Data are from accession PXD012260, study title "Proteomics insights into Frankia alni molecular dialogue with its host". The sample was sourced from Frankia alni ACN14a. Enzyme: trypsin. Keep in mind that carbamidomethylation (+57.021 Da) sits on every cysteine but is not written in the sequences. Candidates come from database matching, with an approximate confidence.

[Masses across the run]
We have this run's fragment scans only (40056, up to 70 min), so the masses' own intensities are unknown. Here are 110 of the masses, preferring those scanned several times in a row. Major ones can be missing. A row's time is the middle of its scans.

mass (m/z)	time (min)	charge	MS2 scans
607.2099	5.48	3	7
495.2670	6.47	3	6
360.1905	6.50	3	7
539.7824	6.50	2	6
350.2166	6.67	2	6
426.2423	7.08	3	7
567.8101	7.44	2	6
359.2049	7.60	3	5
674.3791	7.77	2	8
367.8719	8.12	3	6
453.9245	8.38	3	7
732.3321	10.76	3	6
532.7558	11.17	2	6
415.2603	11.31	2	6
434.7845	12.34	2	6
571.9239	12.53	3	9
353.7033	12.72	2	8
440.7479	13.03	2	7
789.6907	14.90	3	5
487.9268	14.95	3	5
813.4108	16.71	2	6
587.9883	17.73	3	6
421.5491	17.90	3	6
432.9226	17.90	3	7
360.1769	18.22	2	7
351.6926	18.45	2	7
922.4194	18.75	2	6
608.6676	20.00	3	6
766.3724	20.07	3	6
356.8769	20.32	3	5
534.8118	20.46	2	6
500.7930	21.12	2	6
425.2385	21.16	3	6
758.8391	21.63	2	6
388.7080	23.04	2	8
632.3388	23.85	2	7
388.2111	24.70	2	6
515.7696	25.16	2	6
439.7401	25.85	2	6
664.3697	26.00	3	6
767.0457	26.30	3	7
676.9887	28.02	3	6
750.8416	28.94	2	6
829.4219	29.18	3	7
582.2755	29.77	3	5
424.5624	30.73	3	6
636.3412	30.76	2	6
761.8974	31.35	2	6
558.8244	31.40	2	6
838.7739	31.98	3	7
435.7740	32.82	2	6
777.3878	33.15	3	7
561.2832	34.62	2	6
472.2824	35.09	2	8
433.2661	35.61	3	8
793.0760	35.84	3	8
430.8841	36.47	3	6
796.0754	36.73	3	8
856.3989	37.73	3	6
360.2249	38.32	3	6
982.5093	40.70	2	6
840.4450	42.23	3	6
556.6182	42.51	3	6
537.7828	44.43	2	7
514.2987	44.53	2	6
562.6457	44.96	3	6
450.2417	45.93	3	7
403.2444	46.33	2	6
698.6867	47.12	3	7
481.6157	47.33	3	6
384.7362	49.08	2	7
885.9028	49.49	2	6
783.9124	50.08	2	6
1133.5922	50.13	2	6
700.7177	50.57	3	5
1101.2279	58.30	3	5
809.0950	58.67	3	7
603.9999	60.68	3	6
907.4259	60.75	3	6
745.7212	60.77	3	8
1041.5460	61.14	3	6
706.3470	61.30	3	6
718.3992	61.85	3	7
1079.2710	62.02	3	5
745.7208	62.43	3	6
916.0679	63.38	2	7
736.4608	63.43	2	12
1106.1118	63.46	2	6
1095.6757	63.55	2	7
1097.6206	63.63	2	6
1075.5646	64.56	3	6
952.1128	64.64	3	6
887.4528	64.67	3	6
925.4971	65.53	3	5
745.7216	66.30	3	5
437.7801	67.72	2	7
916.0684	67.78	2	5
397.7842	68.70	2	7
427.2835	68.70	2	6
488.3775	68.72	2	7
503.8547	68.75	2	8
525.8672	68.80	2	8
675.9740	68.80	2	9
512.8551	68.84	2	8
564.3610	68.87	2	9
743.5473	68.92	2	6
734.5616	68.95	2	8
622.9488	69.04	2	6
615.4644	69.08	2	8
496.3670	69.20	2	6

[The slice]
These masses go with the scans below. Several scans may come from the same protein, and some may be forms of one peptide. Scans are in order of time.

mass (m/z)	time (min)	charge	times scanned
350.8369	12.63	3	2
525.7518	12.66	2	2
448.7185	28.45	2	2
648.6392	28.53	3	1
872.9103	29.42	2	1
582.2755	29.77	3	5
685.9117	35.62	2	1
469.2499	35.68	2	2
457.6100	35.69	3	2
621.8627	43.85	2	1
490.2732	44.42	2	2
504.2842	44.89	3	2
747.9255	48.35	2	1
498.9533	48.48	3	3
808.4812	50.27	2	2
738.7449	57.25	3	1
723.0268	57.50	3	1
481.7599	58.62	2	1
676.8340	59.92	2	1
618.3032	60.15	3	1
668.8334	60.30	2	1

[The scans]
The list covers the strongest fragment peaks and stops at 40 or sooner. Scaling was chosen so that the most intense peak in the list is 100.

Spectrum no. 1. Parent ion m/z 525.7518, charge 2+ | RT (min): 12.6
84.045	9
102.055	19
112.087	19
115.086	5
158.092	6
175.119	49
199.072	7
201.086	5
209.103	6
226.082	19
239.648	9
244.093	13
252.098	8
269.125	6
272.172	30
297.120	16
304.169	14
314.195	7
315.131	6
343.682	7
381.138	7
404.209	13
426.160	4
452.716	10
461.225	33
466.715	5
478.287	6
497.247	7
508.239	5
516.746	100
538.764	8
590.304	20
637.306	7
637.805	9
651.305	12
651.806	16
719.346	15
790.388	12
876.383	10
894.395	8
What it could be:
- ENAEEFRR (prob. 99%)
Protein: Uncharacterized protein (FRAAL2211, Q0RNM6)
Explained peaks: immonium E-H2O 84.045, a1 102.055, immonium R-NH3 112.087, y1-NH3 158.092, y1 175.119, internal AE 201.086, b2-H2O 226.082, b2 244.093, b3-H2O 297.120, y4++ 304.169, y2-NH3 314.195, b3 315.131, y6++ 404.209, b4-H2O 426.160, y7-NH3++ 452.716, y7++ 461.225, y3 478.287, p-H2O++ 516.746, y4-NH3 590.304, y5-NH3 719.346, y6-NH3 790.388, b7 876.383

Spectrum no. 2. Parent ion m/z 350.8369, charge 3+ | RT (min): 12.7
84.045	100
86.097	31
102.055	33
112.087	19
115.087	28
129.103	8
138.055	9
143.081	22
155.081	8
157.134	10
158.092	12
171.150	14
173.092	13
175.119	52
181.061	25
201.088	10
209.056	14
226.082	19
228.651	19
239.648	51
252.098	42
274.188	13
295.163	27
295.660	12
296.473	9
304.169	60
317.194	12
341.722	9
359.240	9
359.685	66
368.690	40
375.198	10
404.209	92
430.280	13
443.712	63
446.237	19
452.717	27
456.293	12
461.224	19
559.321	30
The same neutral mass as scan 1, in a different charge state and at about the same time. Shared peaks include that scan's y1, y4++ and y6++.
What it could be:
- ENAEEFRR (prob. 99%)
Protein: Uncharacterized protein (FRAAL2211, Q0RNM6)
Explained peaks: immonium E-H2O 84.045, a1 102.055, immonium R-NH3 112.087, y1-NH3 158.092, internal AE-CO 173.092, y1 175.119, internal AE 201.088, b2-H2O 226.082, y3++ 239.648, y4-H2O++ 295.163, y4++ 304.169, y5-H2O++ 359.685, y5++ 368.690, y6++ 404.209, y7-NH3++ 452.717

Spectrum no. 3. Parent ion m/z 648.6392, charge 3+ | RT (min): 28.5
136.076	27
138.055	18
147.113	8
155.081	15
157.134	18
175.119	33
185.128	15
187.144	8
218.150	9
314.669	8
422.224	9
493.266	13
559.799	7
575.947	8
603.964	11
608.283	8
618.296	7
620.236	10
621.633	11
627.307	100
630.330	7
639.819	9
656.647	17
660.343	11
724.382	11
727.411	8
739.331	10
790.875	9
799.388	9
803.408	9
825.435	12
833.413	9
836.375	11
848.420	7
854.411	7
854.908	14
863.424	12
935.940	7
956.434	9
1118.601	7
What it could be:
- AM[Oxidation]QYDLRENAEEFRR (prob. 90%)
Protein: Uncharacterized protein (FRAAL2211, Q0RNM6)
Explained peaks: immonium Y 136.076, b2-CH4SO 155.081, y1 175.119, y13+++ 575.947, p-CH4SO+++ 627.307, y10++ 660.343, y12-NH3++ 790.875, y12++ 799.388, y13-H2O++ 854.411, y13-NH3++ 854.908, y13++ 863.424

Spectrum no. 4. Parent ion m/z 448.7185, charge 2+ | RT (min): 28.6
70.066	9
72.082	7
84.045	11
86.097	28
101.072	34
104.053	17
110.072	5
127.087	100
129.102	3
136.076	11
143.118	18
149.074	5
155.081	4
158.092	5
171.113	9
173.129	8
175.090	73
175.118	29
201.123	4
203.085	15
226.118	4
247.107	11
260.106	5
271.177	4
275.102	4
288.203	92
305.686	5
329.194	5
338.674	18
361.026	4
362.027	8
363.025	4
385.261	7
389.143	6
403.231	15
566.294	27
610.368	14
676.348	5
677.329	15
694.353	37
What it could be:
- AMQYDLR (prob. 99%)
Protein: Uncharacterized protein (FRAAL2211, Q0RNM6)
Explained peaks: immonium Q-NH3 84.045, immonium L/I 86.097, immonium Q 101.072, immonium M 104.053, immonium Y 136.076, y1-NH3 158.092, a2 175.090, y1 175.118, b2 203.085, internal MQ 260.106, y2-NH3 271.177, y2 288.203, y5-H2O++ 338.674, y3 403.231, y4 566.294, y5-H2O 676.348, y5-NH3 677.329, y5 694.353

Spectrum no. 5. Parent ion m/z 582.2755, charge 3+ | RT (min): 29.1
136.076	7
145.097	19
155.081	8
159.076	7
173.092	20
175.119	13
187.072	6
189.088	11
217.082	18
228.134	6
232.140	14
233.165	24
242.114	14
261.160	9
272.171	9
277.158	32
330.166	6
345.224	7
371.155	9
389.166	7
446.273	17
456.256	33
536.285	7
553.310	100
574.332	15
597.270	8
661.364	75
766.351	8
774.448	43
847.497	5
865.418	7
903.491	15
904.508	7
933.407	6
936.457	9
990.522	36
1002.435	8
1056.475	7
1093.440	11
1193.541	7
What it could be:
- IFYQHEDCVPPSPR (prob. 99%)
Protein: Uncharacterized protein (FRAAL2211, Q0RNM6)
Explained peaks: immonium Y 136.076, y1 175.119, a2 233.165, b2 261.160, y2 272.171, y5++ 277.158, y4 456.256, y5-NH3 536.285, y5 553.310, y10++ 597.270, b7 933.407, y9 1056.475, b8 1093.440, y10 1193.541
Apparently also in the isolation window: ATSELSQTLGR, 2+, precursor 581.81. Ions: b2 173.092, y2 232.140, y3 345.224, b4 389.166, y4 446.273, y5 574.332, y6 661.364, y7 774.448, y8 903.491, y9 990.522

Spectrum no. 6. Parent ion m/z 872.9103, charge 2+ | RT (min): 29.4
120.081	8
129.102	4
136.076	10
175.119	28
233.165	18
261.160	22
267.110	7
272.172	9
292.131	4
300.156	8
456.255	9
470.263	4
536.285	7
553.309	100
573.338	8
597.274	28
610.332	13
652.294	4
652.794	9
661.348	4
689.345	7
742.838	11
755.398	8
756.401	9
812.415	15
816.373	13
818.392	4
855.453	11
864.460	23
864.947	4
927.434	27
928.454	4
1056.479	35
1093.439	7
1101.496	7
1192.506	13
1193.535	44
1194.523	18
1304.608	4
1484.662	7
Same neutral mass as scan 5, in a different charge state and at about the same time. Shared peaks include that scan's b8, y1, y2, y4, y5, y9, y10 and y10++.
What it could be:
- IFYQHEDCVPPSPR (prob. 99%)
Protein: Uncharacterized protein (FRAAL2211, Q0RNM6)
Explained peaks: immonium F 120.081, immonium Y 136.076, y1 175.119, a2 233.165, b2 261.160, internal HE 267.110, y2 272.172, internal YQ 292.131, y4 456.255, y5-NH3 536.285, y5 553.309, y10++ 597.274, y11-H2O++ 652.294, y11-NH3++ 652.794, a5 661.348, b5 689.345, y12++ 742.838, y7 812.415, y13++ 816.373, b6 818.392, y8 927.434, y9 1056.479, b8 1093.439, b9 1192.506, y10 1193.535, y12 1484.662

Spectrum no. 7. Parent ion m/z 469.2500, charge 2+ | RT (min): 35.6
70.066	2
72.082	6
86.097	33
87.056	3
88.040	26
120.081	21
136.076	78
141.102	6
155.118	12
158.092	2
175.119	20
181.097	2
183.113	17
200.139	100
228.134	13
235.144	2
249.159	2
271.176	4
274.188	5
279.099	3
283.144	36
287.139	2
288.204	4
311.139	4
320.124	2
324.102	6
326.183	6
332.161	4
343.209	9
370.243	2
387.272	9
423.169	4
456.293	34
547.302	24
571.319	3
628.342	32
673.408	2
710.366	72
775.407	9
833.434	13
What it could be:
- NIYCVIR (prob. 99%)
Protein: Small ribosomal subunit protein uS10 (rpsJ, Q0RRS2)
Explained peaks: immonium V 72.082, immonium L/I 86.097, a1 87.056, immonium Y 136.076, y1-NH3 158.092, y1 175.119, a2 200.139, b2 228.134, y2-NH3 271.176, y2 288.204, internal YC 324.102, y3-NH3 370.243, y3 387.272, internal YCV 423.169, y4 547.302, y5 710.366
Apparently also in the isolation window: YFGDIPAR, 2+, precursor 469.74. Ions: b2 311.139, y3 343.209, y4 456.293, y5 571.319, y6 628.342, y7 775.407

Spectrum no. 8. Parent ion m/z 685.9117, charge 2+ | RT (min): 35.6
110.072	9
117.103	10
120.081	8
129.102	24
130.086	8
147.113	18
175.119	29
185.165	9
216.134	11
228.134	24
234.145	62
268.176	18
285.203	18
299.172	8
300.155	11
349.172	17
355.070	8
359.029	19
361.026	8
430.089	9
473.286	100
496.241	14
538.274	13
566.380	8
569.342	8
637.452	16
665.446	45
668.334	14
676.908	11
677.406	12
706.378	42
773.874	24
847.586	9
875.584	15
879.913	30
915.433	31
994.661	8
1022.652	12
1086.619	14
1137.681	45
What it could be:
- KRPALVPLFDSK (prob. 99%)
Protein: Uncharacterized protein (FRAAL2211, Q0RNM6)
Explained peaks: immonium F 120.081, y1-H2O 129.102, y1-NH3 130.086, y1 147.113, y2-H2O 216.134, y2 234.145, b2-NH3 268.176, b2 285.203, y3 349.172, y4 496.241, b5 566.380, b10++ 569.342, a6 637.452, b6 665.446, p-H2O++ 676.908, p-H2O++ isotope 677.406, y6 706.378, a8 847.586, b8 875.584, a9 994.661, b9 1022.652, y10 1086.619, b10 1137.681

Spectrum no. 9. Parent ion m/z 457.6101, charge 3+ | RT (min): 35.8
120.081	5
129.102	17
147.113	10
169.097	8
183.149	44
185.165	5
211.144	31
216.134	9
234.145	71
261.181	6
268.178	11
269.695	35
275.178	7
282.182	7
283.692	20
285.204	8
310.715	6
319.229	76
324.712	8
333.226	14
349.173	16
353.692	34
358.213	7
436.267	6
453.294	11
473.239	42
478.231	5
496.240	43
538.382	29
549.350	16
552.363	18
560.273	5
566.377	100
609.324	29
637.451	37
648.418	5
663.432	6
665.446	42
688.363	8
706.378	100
The same neutral mass as scan 8, at another charge and at about the same time. Shared peaks include that scan's b2, b5, b6, y1, y2, y3, y4 and y6.
What it could be:
- KRPALVPLFDSK (prob. 99%)
Protein: Uncharacterized protein (FRAAL2211, Q0RNM6)
Explained peaks: immonium F 120.081, y1-H2O 129.102, y1 147.113, internal PA 169.097, internal PL-CO 183.149, internal PL 211.144, y2-H2O 216.134, y2 234.145, b2-NH3 268.178, b5-NH3++ 275.178, internal PAL 282.182, b5++ 283.692, b2 285.204, b6-NH3++ 324.712, b6++ 333.226, y3 349.173, y6++ 353.692, internal PLF 358.213, b4-NH3 436.267, b4 453.294, internal PLFD 473.239, y4-H2O 478.231, y4 496.240, a5 538.382, b5-NH3 549.350, internal PLFDS 560.273, b5 566.377, y5 609.324, a6 637.451, b6-NH3 648.418, b6 665.446, y6-H2O 688.363, y6 706.378

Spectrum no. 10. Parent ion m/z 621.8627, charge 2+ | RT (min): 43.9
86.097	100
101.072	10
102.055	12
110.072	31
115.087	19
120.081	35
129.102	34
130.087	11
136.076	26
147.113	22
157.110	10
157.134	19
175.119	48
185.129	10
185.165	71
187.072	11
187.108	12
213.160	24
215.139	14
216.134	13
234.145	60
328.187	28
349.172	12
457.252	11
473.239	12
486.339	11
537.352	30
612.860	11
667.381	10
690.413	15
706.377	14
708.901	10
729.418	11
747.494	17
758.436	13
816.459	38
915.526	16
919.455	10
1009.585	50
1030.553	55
Compared with scan 9, the neutral mass is about 128.10 Da lighter. Shared peaks include that scan's y1, y2, y3 and y6. Shifted by that mass: scan 9's b6 to 537.352 (b5 here).
What it could be:
- RPALVPLFDSK (prob. 99%)
Protein: Uncharacterized protein (FRAAL2211, Q0RNM6)
Explained peaks: immonium L/I 86.097, immonium F 120.081, y1-H2O 129.102, y1-NH3 130.087, y1 147.113, y2-H2O 216.134, y2 234.145, y3 349.172, internal PLFD 473.239, b5 537.352, p-H2O++ 612.860, y6 706.377, b7 747.494, b9 1009.585

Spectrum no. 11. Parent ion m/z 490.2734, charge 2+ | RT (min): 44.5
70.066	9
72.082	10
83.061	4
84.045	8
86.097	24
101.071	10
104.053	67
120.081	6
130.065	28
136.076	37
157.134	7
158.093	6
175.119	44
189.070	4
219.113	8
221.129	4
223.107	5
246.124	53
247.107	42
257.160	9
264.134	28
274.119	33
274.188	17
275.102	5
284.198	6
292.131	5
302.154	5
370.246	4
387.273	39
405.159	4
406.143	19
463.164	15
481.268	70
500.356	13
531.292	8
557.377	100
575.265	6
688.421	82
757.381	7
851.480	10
What it could be:
- QYMGLLVR (prob. 99%)
Protein: Uncharacterized protein (FRAAL2211, Q0RNM6)
Explained peaks: immonium V 72.082, immonium Q-NH3 84.045, immonium L/I 86.097, a1 101.071, immonium M 104.053, immonium Y 136.076, y1-NH3 158.093, y1 175.119, internal MG 189.070, y2-NH3 257.160, a2 264.134, b2-H2O 274.119, y2 274.188, b2-NH3 275.102, internal GLL 284.198, b2 292.131, internal MGL 302.154, y3-NH3 370.246, y3 387.273, b3-H2O 405.159, b3-NH3 406.143, b4-NH3 463.164, p-H2O++ 481.268, y4 500.356, y5 557.377, b5-H2O 575.265, y6 688.421, y7 851.480

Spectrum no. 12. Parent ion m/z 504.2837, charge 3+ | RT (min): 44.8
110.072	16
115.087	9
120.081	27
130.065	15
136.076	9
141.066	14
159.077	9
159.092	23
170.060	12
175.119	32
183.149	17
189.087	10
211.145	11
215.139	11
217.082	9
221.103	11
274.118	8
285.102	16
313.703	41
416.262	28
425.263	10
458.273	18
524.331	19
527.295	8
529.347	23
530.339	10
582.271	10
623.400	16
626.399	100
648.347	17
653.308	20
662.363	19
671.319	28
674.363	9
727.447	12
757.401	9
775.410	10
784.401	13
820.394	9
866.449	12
What it could be:
- M[Oxidation]HTLTALTPLLQR (prob. 99%)
Protein: Uncharacterized protein (FRAAL2211, Q0RNM6)
Explained peaks: immonium H 110.072, y1 175.119, internal PL-CO 183.149, internal PL 211.145, internal TL 215.139, b2-CH4SO 221.103, b2 285.102, y5++ 313.703, y3 416.262, y4 529.347, b5-H2O 582.271, y5 626.399, b6-H2O 653.308, b6 671.319, y6 727.447, b7 784.401

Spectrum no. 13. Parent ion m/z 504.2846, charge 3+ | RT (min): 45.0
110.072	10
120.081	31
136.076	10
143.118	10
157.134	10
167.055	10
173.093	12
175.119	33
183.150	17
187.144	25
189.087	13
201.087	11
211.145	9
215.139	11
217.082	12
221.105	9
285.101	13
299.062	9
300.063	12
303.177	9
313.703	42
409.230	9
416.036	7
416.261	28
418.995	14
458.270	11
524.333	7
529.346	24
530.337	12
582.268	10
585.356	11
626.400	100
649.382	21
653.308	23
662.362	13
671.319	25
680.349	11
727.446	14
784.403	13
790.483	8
The same precursor as scan 12 and at about the same time. The peaks in common include scan 12's b6, b7, y1, y3, y4, y5, y5++ and y6.
What it could be:
- M[Oxidation]HTLTALTPLLQR (prob. 99%)
Protein: Uncharacterized protein (FRAAL2211, Q0RNM6)
Explained peaks: immonium H 110.072, internal TA 173.093, y1 175.119, internal PL-CO 183.150, internal TL-CO 187.144, internal PL 211.145, internal TL 215.139, b2-CH4SO 221.105, b2 285.101, y2 303.177, y5++ 313.703, y3 416.261, y4 529.346, b5-H2O 582.268, y5 626.400, b6-H2O 653.308, b6 671.319, y6 727.446, b7 784.403

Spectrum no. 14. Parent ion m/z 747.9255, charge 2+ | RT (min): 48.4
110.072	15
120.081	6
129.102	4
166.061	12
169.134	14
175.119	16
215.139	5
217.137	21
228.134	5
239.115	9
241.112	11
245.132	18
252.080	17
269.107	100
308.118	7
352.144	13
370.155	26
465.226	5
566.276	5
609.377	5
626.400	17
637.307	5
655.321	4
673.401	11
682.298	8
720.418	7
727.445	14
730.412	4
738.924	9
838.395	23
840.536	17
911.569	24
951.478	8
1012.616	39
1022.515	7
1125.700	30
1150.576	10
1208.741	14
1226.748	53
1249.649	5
Relative to scan 12, this peptide measures about 15.99 Da lighter. Recurring here: scan 12's y1, y5 and y6. Shifted by that mass: scan 12's b2 to 269.107, b6 to 655.321.
What it could be:
- MHTLTALTPLLQR (prob. 99%)
Protein: Uncharacterized protein (FRAAL2211, Q0RNM6)
Explained peaks: immonium H 110.072, y1 175.119, internal TL 215.139, internal HT 239.115, a2 241.112, b2 269.107, b3-H2O 352.144, b3 370.155, b4-H2O 465.226, b5-H2O 566.276, y5-NH3 609.377, y5 626.400, b6 655.321, y12-H2O++ 673.401, y6 727.445, p-H2O++ 738.924, y7 840.536, y8 911.569, y9 1012.616, y10 1125.700, y11-H2O 1208.741, y11 1226.748

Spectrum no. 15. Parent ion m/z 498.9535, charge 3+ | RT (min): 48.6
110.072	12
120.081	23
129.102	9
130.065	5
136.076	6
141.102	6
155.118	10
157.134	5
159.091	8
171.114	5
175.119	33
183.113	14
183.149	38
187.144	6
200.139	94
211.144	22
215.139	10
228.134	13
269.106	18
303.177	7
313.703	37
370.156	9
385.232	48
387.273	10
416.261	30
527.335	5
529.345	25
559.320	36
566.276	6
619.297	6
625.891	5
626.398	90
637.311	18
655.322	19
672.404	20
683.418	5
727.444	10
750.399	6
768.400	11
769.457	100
The same neutral mass as scan 14, in a different charge state and at about the same time. Recurring here: scan 14's b2, b3, b6, y1, y5 and y6.
What it could be:
- MHTLTALTPLLQR (prob. 99%)
Protein: Uncharacterized protein (FRAAL2211, Q0RNM6)
Explained peaks: immonium H 110.072, y1 175.119, b2 269.106, y2 303.177, y5++ 313.703, b3 370.156, y3 416.261, y4 529.345, b5-H2O 566.276, y5 626.398, b6-H2O 637.311, b6 655.322, y6 727.444, b7-H2O 750.399, b7 768.400
Apparently also in the isolation window: NIPLGDVLR, 2+, precursor 498.80. Ions: b2 228.134, y3 387.273, y5 559.320, y6 672.404, y7 769.457

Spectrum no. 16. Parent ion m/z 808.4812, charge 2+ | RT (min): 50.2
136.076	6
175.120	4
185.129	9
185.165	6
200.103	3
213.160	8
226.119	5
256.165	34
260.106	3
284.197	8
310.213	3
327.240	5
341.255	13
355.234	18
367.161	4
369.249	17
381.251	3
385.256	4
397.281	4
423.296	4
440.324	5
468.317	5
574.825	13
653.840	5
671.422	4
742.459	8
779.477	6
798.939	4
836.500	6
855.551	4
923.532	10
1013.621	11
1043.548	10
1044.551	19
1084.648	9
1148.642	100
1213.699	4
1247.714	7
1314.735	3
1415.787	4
What it could be:
- LAALVPQSGPPVTPLR (prob. 99%)
Protein: Uncharacterized protein (FRAAL2211, Q0RNM6)
Explained peaks: y1 175.120, b2 185.129, internal LV-CO 185.165, internal LV 213.160, internal PQ 226.119, b3 256.165, internal ALV 284.197, internal LVP 310.213, a4 341.255, internal AALV 355.234, b4 369.249, internal ALVP 381.251, y3 385.256, a5 440.324, b5 468.317, y11++ 574.825, y7 779.477, y8 836.500, y9 923.532, y11 1148.642, b13-H2O 1213.699, y12 1247.714
Apparently also in the isolation window: QATTEAGTIAGLNVLR, 2+, precursor 807.94. Ions: b2 200.103, y6 671.422, y7 742.459, y11 1084.648, y13 1314.735, y14 1415.787

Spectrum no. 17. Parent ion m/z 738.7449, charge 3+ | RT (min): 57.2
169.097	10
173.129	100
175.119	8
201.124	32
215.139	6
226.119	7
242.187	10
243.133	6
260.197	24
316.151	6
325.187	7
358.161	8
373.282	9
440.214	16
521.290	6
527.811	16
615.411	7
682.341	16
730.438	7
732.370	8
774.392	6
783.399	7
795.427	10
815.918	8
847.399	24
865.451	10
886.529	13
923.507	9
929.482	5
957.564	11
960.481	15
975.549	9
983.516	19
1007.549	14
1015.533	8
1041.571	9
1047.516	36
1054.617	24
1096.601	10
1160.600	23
What it could be:
- TVDSLM[Oxidation]RLDLPAGVDIEIKL (prob. 90%)
Protein: Small ribosomal subunit protein uS10 (rpsJ, Q0RRS2)
Explained peaks: internal PA 169.097, a2 173.129, b2 201.124, internal IE-CO 215.139, internal PAG 226.119, y2-H2O 242.187, internal IE 243.133, y2 260.197, b3 316.151, internal PAGV 325.187, internal DIE 358.161, y3 373.282, internal PAGVD 440.214, y10++ 527.811, y5 615.411, y6 730.438, y8 886.529, y9 957.564, y18-CH4SO++ 975.549, b9-CH4SO 983.516, y18++ 1007.549, b9 1047.516, y10 1054.617, b10-CH4SO 1096.601, b10 1160.600

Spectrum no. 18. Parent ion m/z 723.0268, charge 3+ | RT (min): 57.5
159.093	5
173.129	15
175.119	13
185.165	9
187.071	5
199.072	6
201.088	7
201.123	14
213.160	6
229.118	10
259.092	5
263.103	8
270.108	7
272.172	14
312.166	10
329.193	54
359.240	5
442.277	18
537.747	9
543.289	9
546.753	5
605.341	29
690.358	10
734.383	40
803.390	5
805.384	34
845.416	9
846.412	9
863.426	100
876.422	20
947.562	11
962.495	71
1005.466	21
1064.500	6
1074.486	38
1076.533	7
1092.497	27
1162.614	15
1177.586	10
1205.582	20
What it could be:
- GTREVFDAESLVEEYLGPR (prob. 99%)
Protein: Uncharacterized protein (FRAAL2211, Q0RNM6)
Explained peaks: internal SL-CO 173.129, y1 175.119, internal LV-CO 185.165, internal DA 187.071, internal AE 201.088, internal SL 201.123, internal LV 213.160, internal EV 229.118, internal EE 259.092, internal FD 263.103, y2 272.172, y3-NH3 312.166, y3 329.193, y4 442.277, b10-H2O++ 537.747, b5 543.289, b10++ 546.753, y5 605.341, b6 690.358, y6 734.383, b7 805.384, y7-H2O 845.416, y7-H2O isotope 846.412, y7 863.426, b8 876.422, y8 962.495, b9 1005.466, a10 1064.500, b10-H2O 1074.486, b10 1092.497, y10 1162.614, a11 1177.586, b11 1205.582

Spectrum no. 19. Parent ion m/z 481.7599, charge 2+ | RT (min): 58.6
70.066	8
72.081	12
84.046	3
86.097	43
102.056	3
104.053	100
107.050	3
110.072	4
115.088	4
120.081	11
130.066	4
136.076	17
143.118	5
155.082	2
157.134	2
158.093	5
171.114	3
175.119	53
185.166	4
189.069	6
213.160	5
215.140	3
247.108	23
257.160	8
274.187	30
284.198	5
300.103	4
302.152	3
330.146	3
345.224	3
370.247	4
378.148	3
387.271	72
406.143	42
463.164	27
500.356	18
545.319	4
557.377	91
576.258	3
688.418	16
Relative to scan 11, the neutral mass is about 17.03 Da lighter. Recurring here: scan 11's y1, y2, y3, y4, y5 and y6.
What it could be:
- [Gln->pyro-Glu]-QYMGLLVR (prob. 99%)
Protein: Uncharacterized protein (FRAAL2211, Q0RNM6)
Explained peaks: immonium V 72.081, a1 84.046, immonium L/I 86.097, immonium M 104.053, immonium Y 136.076, internal GL-CO 143.118, y1-NH3 158.093, internal GL 171.114, y1 175.119, internal LV-CO 185.166, internal MG 189.069, internal LV 213.160, a2 247.108, y2-NH3 257.160, y2 274.187, internal GLL 284.198, internal MGL 302.152, y3-NH3 370.247, a3 378.148, y3 387.271, b3 406.143, b4 463.164, y4 500.356, y5 557.377, y6 688.418

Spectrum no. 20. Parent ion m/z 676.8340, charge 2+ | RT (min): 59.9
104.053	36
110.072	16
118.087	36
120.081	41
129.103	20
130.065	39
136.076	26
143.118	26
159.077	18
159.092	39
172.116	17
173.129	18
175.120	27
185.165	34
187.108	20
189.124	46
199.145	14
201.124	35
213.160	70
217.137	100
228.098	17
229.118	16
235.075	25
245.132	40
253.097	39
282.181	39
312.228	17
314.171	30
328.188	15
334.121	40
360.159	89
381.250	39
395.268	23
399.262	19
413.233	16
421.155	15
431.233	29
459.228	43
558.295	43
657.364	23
What it could be:
- MLDVVVWM[Oxidation]SSAV (prob. 99%)
Protein: Uncharacterized protein (FRAAL2211, Q0RNM6)
Explained peaks: immonium M 104.053, y1 118.087, immonium W 159.092, y2 189.124, a2 217.137, b2 245.132, internal DVV 314.171, internal LDV 328.188, b3 360.159, internal WM[Oxidation]S 421.155, a4 431.233, b4 459.228, b5 558.295, b6 657.364

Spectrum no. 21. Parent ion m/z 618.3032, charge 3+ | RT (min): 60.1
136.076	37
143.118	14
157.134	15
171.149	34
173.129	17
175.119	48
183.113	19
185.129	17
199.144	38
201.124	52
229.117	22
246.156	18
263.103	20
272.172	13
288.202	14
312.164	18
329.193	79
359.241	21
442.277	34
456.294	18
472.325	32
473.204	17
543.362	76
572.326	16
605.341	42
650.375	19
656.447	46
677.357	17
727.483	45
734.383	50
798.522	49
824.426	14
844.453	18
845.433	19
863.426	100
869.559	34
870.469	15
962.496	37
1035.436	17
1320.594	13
Compared with scan 18, the neutral mass is about 314.17 Da lighter. Recurring here: that scan's y1, y2, y3, y4, y5, y6, y7 and y8. Shifted by that mass: scan 18's b5 to 229.117 (b2 here).
What it could be:
- EVFDAESLVEEYLGPR (prob. 99%)
Protein: Uncharacterized protein (FRAAL2211, Q0RNM6)
Explained peaks: immonium Y 136.076, y1 175.119, a2 201.124, b2 229.117, internal FD 263.103, y2 272.172, y3-NH3 312.164, y3 329.193, y4 442.277, b4-H2O 473.204, y5 605.341, y6 734.383, y7 863.426, y8 962.496
Apparently also in the isolation window: VVLAGTSAGGGLAAAIALLAR, 3+, precursor 618.04. Ions: b2 199.144, y2 246.156, y3 359.241, y4 472.325, y5 543.362, y6 656.447, y7 727.483, y8 798.522, y9 869.559, b11 870.469

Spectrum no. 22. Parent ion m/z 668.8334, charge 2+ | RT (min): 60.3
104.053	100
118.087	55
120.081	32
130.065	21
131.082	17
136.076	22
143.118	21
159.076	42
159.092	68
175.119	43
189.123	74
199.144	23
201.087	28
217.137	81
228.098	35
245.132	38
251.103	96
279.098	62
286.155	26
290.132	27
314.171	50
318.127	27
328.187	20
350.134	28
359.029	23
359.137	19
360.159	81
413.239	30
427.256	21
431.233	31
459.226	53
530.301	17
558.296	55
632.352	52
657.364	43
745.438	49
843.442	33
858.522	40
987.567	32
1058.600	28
Against scan 20, the neutral mass is about 16.00 Da lighter. Shared peaks include that scan's b2, b3, b4, b5, b6, y1 and y2.
What it could be:
- MLDVVVWMSSAV (prob. 99%)
Protein: Uncharacterized protein (FRAAL2211, Q0RNM6)
Explained peaks: immonium M 104.053, y1 118.087, internal SA-CO 131.082, internal SA 159.076, immonium W 159.092, y2 189.123, internal VV 199.144, a2 217.137, b2 245.132, internal VW 286.155, internal WM-CO 290.132, internal DVV 314.171, internal WM 318.127, internal LDV 328.187, b3 360.159, internal DVVV 413.239, internal LDVV 427.256, a4 431.233, b4 459.226, a5 530.301, b5 558.296, b6 657.364, b7 843.442
Apparently also in the isolation window: DYAELLSWLAR, 2+, precursor 668.85. Ions: y1 175.119, b2 279.098, b3 350.134, y5 632.352, y6 745.438, y7 858.522, y8 987.567, y9 1058.600

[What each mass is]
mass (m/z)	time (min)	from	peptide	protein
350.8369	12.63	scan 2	ENAEEFRR	Uncharacterized protein (Q0RNM6)
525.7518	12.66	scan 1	ENAEEFRR	Uncharacterized protein (Q0RNM6)
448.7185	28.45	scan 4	AMQYDLR	Uncharacterized protein (Q0RNM6)
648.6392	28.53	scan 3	AM[Oxidation]QYDLRENAEEFRR	Uncharacterized protein (Q0RNM6)
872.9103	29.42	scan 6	IFYQHEDCVPPSPR	Uncharacterized protein (Q0RNM6)
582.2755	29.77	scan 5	IFYQHEDCVPPSPR	Uncharacterized protein (Q0RNM6)
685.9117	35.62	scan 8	KRPALVPLFDSK	Uncharacterized protein (Q0RNM6)
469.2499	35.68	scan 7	NIYCVIR	rpsJ
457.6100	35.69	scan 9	KRPALVPLFDSK	Uncharacterized protein (Q0RNM6)
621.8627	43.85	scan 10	RPALVPLFDSK	Uncharacterized protein (Q0RNM6)
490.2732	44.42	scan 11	QYMGLLVR	Uncharacterized protein (Q0RNM6)
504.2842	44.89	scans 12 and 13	M[Oxidation]HTLTALTPLLQR	Uncharacterized protein (Q0RNM6)
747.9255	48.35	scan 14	MHTLTALTPLLQR	Uncharacterized protein (Q0RNM6)
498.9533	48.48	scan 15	MHTLTALTPLLQR	Uncharacterized protein (Q0RNM6)
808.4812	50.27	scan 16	LAALVPQSGPPVTPLR	Uncharacterized protein (Q0RNM6)
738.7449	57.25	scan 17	TVDSLM[Oxidation]RLDLPAGVDIEIKL	rpsJ
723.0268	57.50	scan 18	GTREVFDAESLVEEYLGPR	Uncharacterized protein (Q0RNM6)
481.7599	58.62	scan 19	[Gln->pyro-Glu]-QYMGLLVR	Uncharacterized protein (Q0RNM6)
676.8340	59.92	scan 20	MLDVVVWM[Oxidation]SSAV	Uncharacterized protein (Q0RNM6)
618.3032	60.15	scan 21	EVFDAESLVEEYLGPR	Uncharacterized protein (Q0RNM6)
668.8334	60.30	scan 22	MLDVVVWMSSAV	Uncharacterized protein (Q0RNM6)

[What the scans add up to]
- Scans 1, 2, 3, 4, 5, 6, 8, 9, 10, 11, 12, 13, 14, 15, 16, 18, 19, 20, 21 and 22: 12 peptides of Uncharacterized protein (FRAAL2211, Q0RNM6). These scans cover residues 6-24, 67-79, 130-141, 144-157 and 164-214 of its 214 residues.
- Scans 7 and 17: 2 peptides of Small ribosomal subunit protein uS10 (rpsJ, Q0RRS2). These scans cover residues 47-53 and 83-102 of its 102 residues.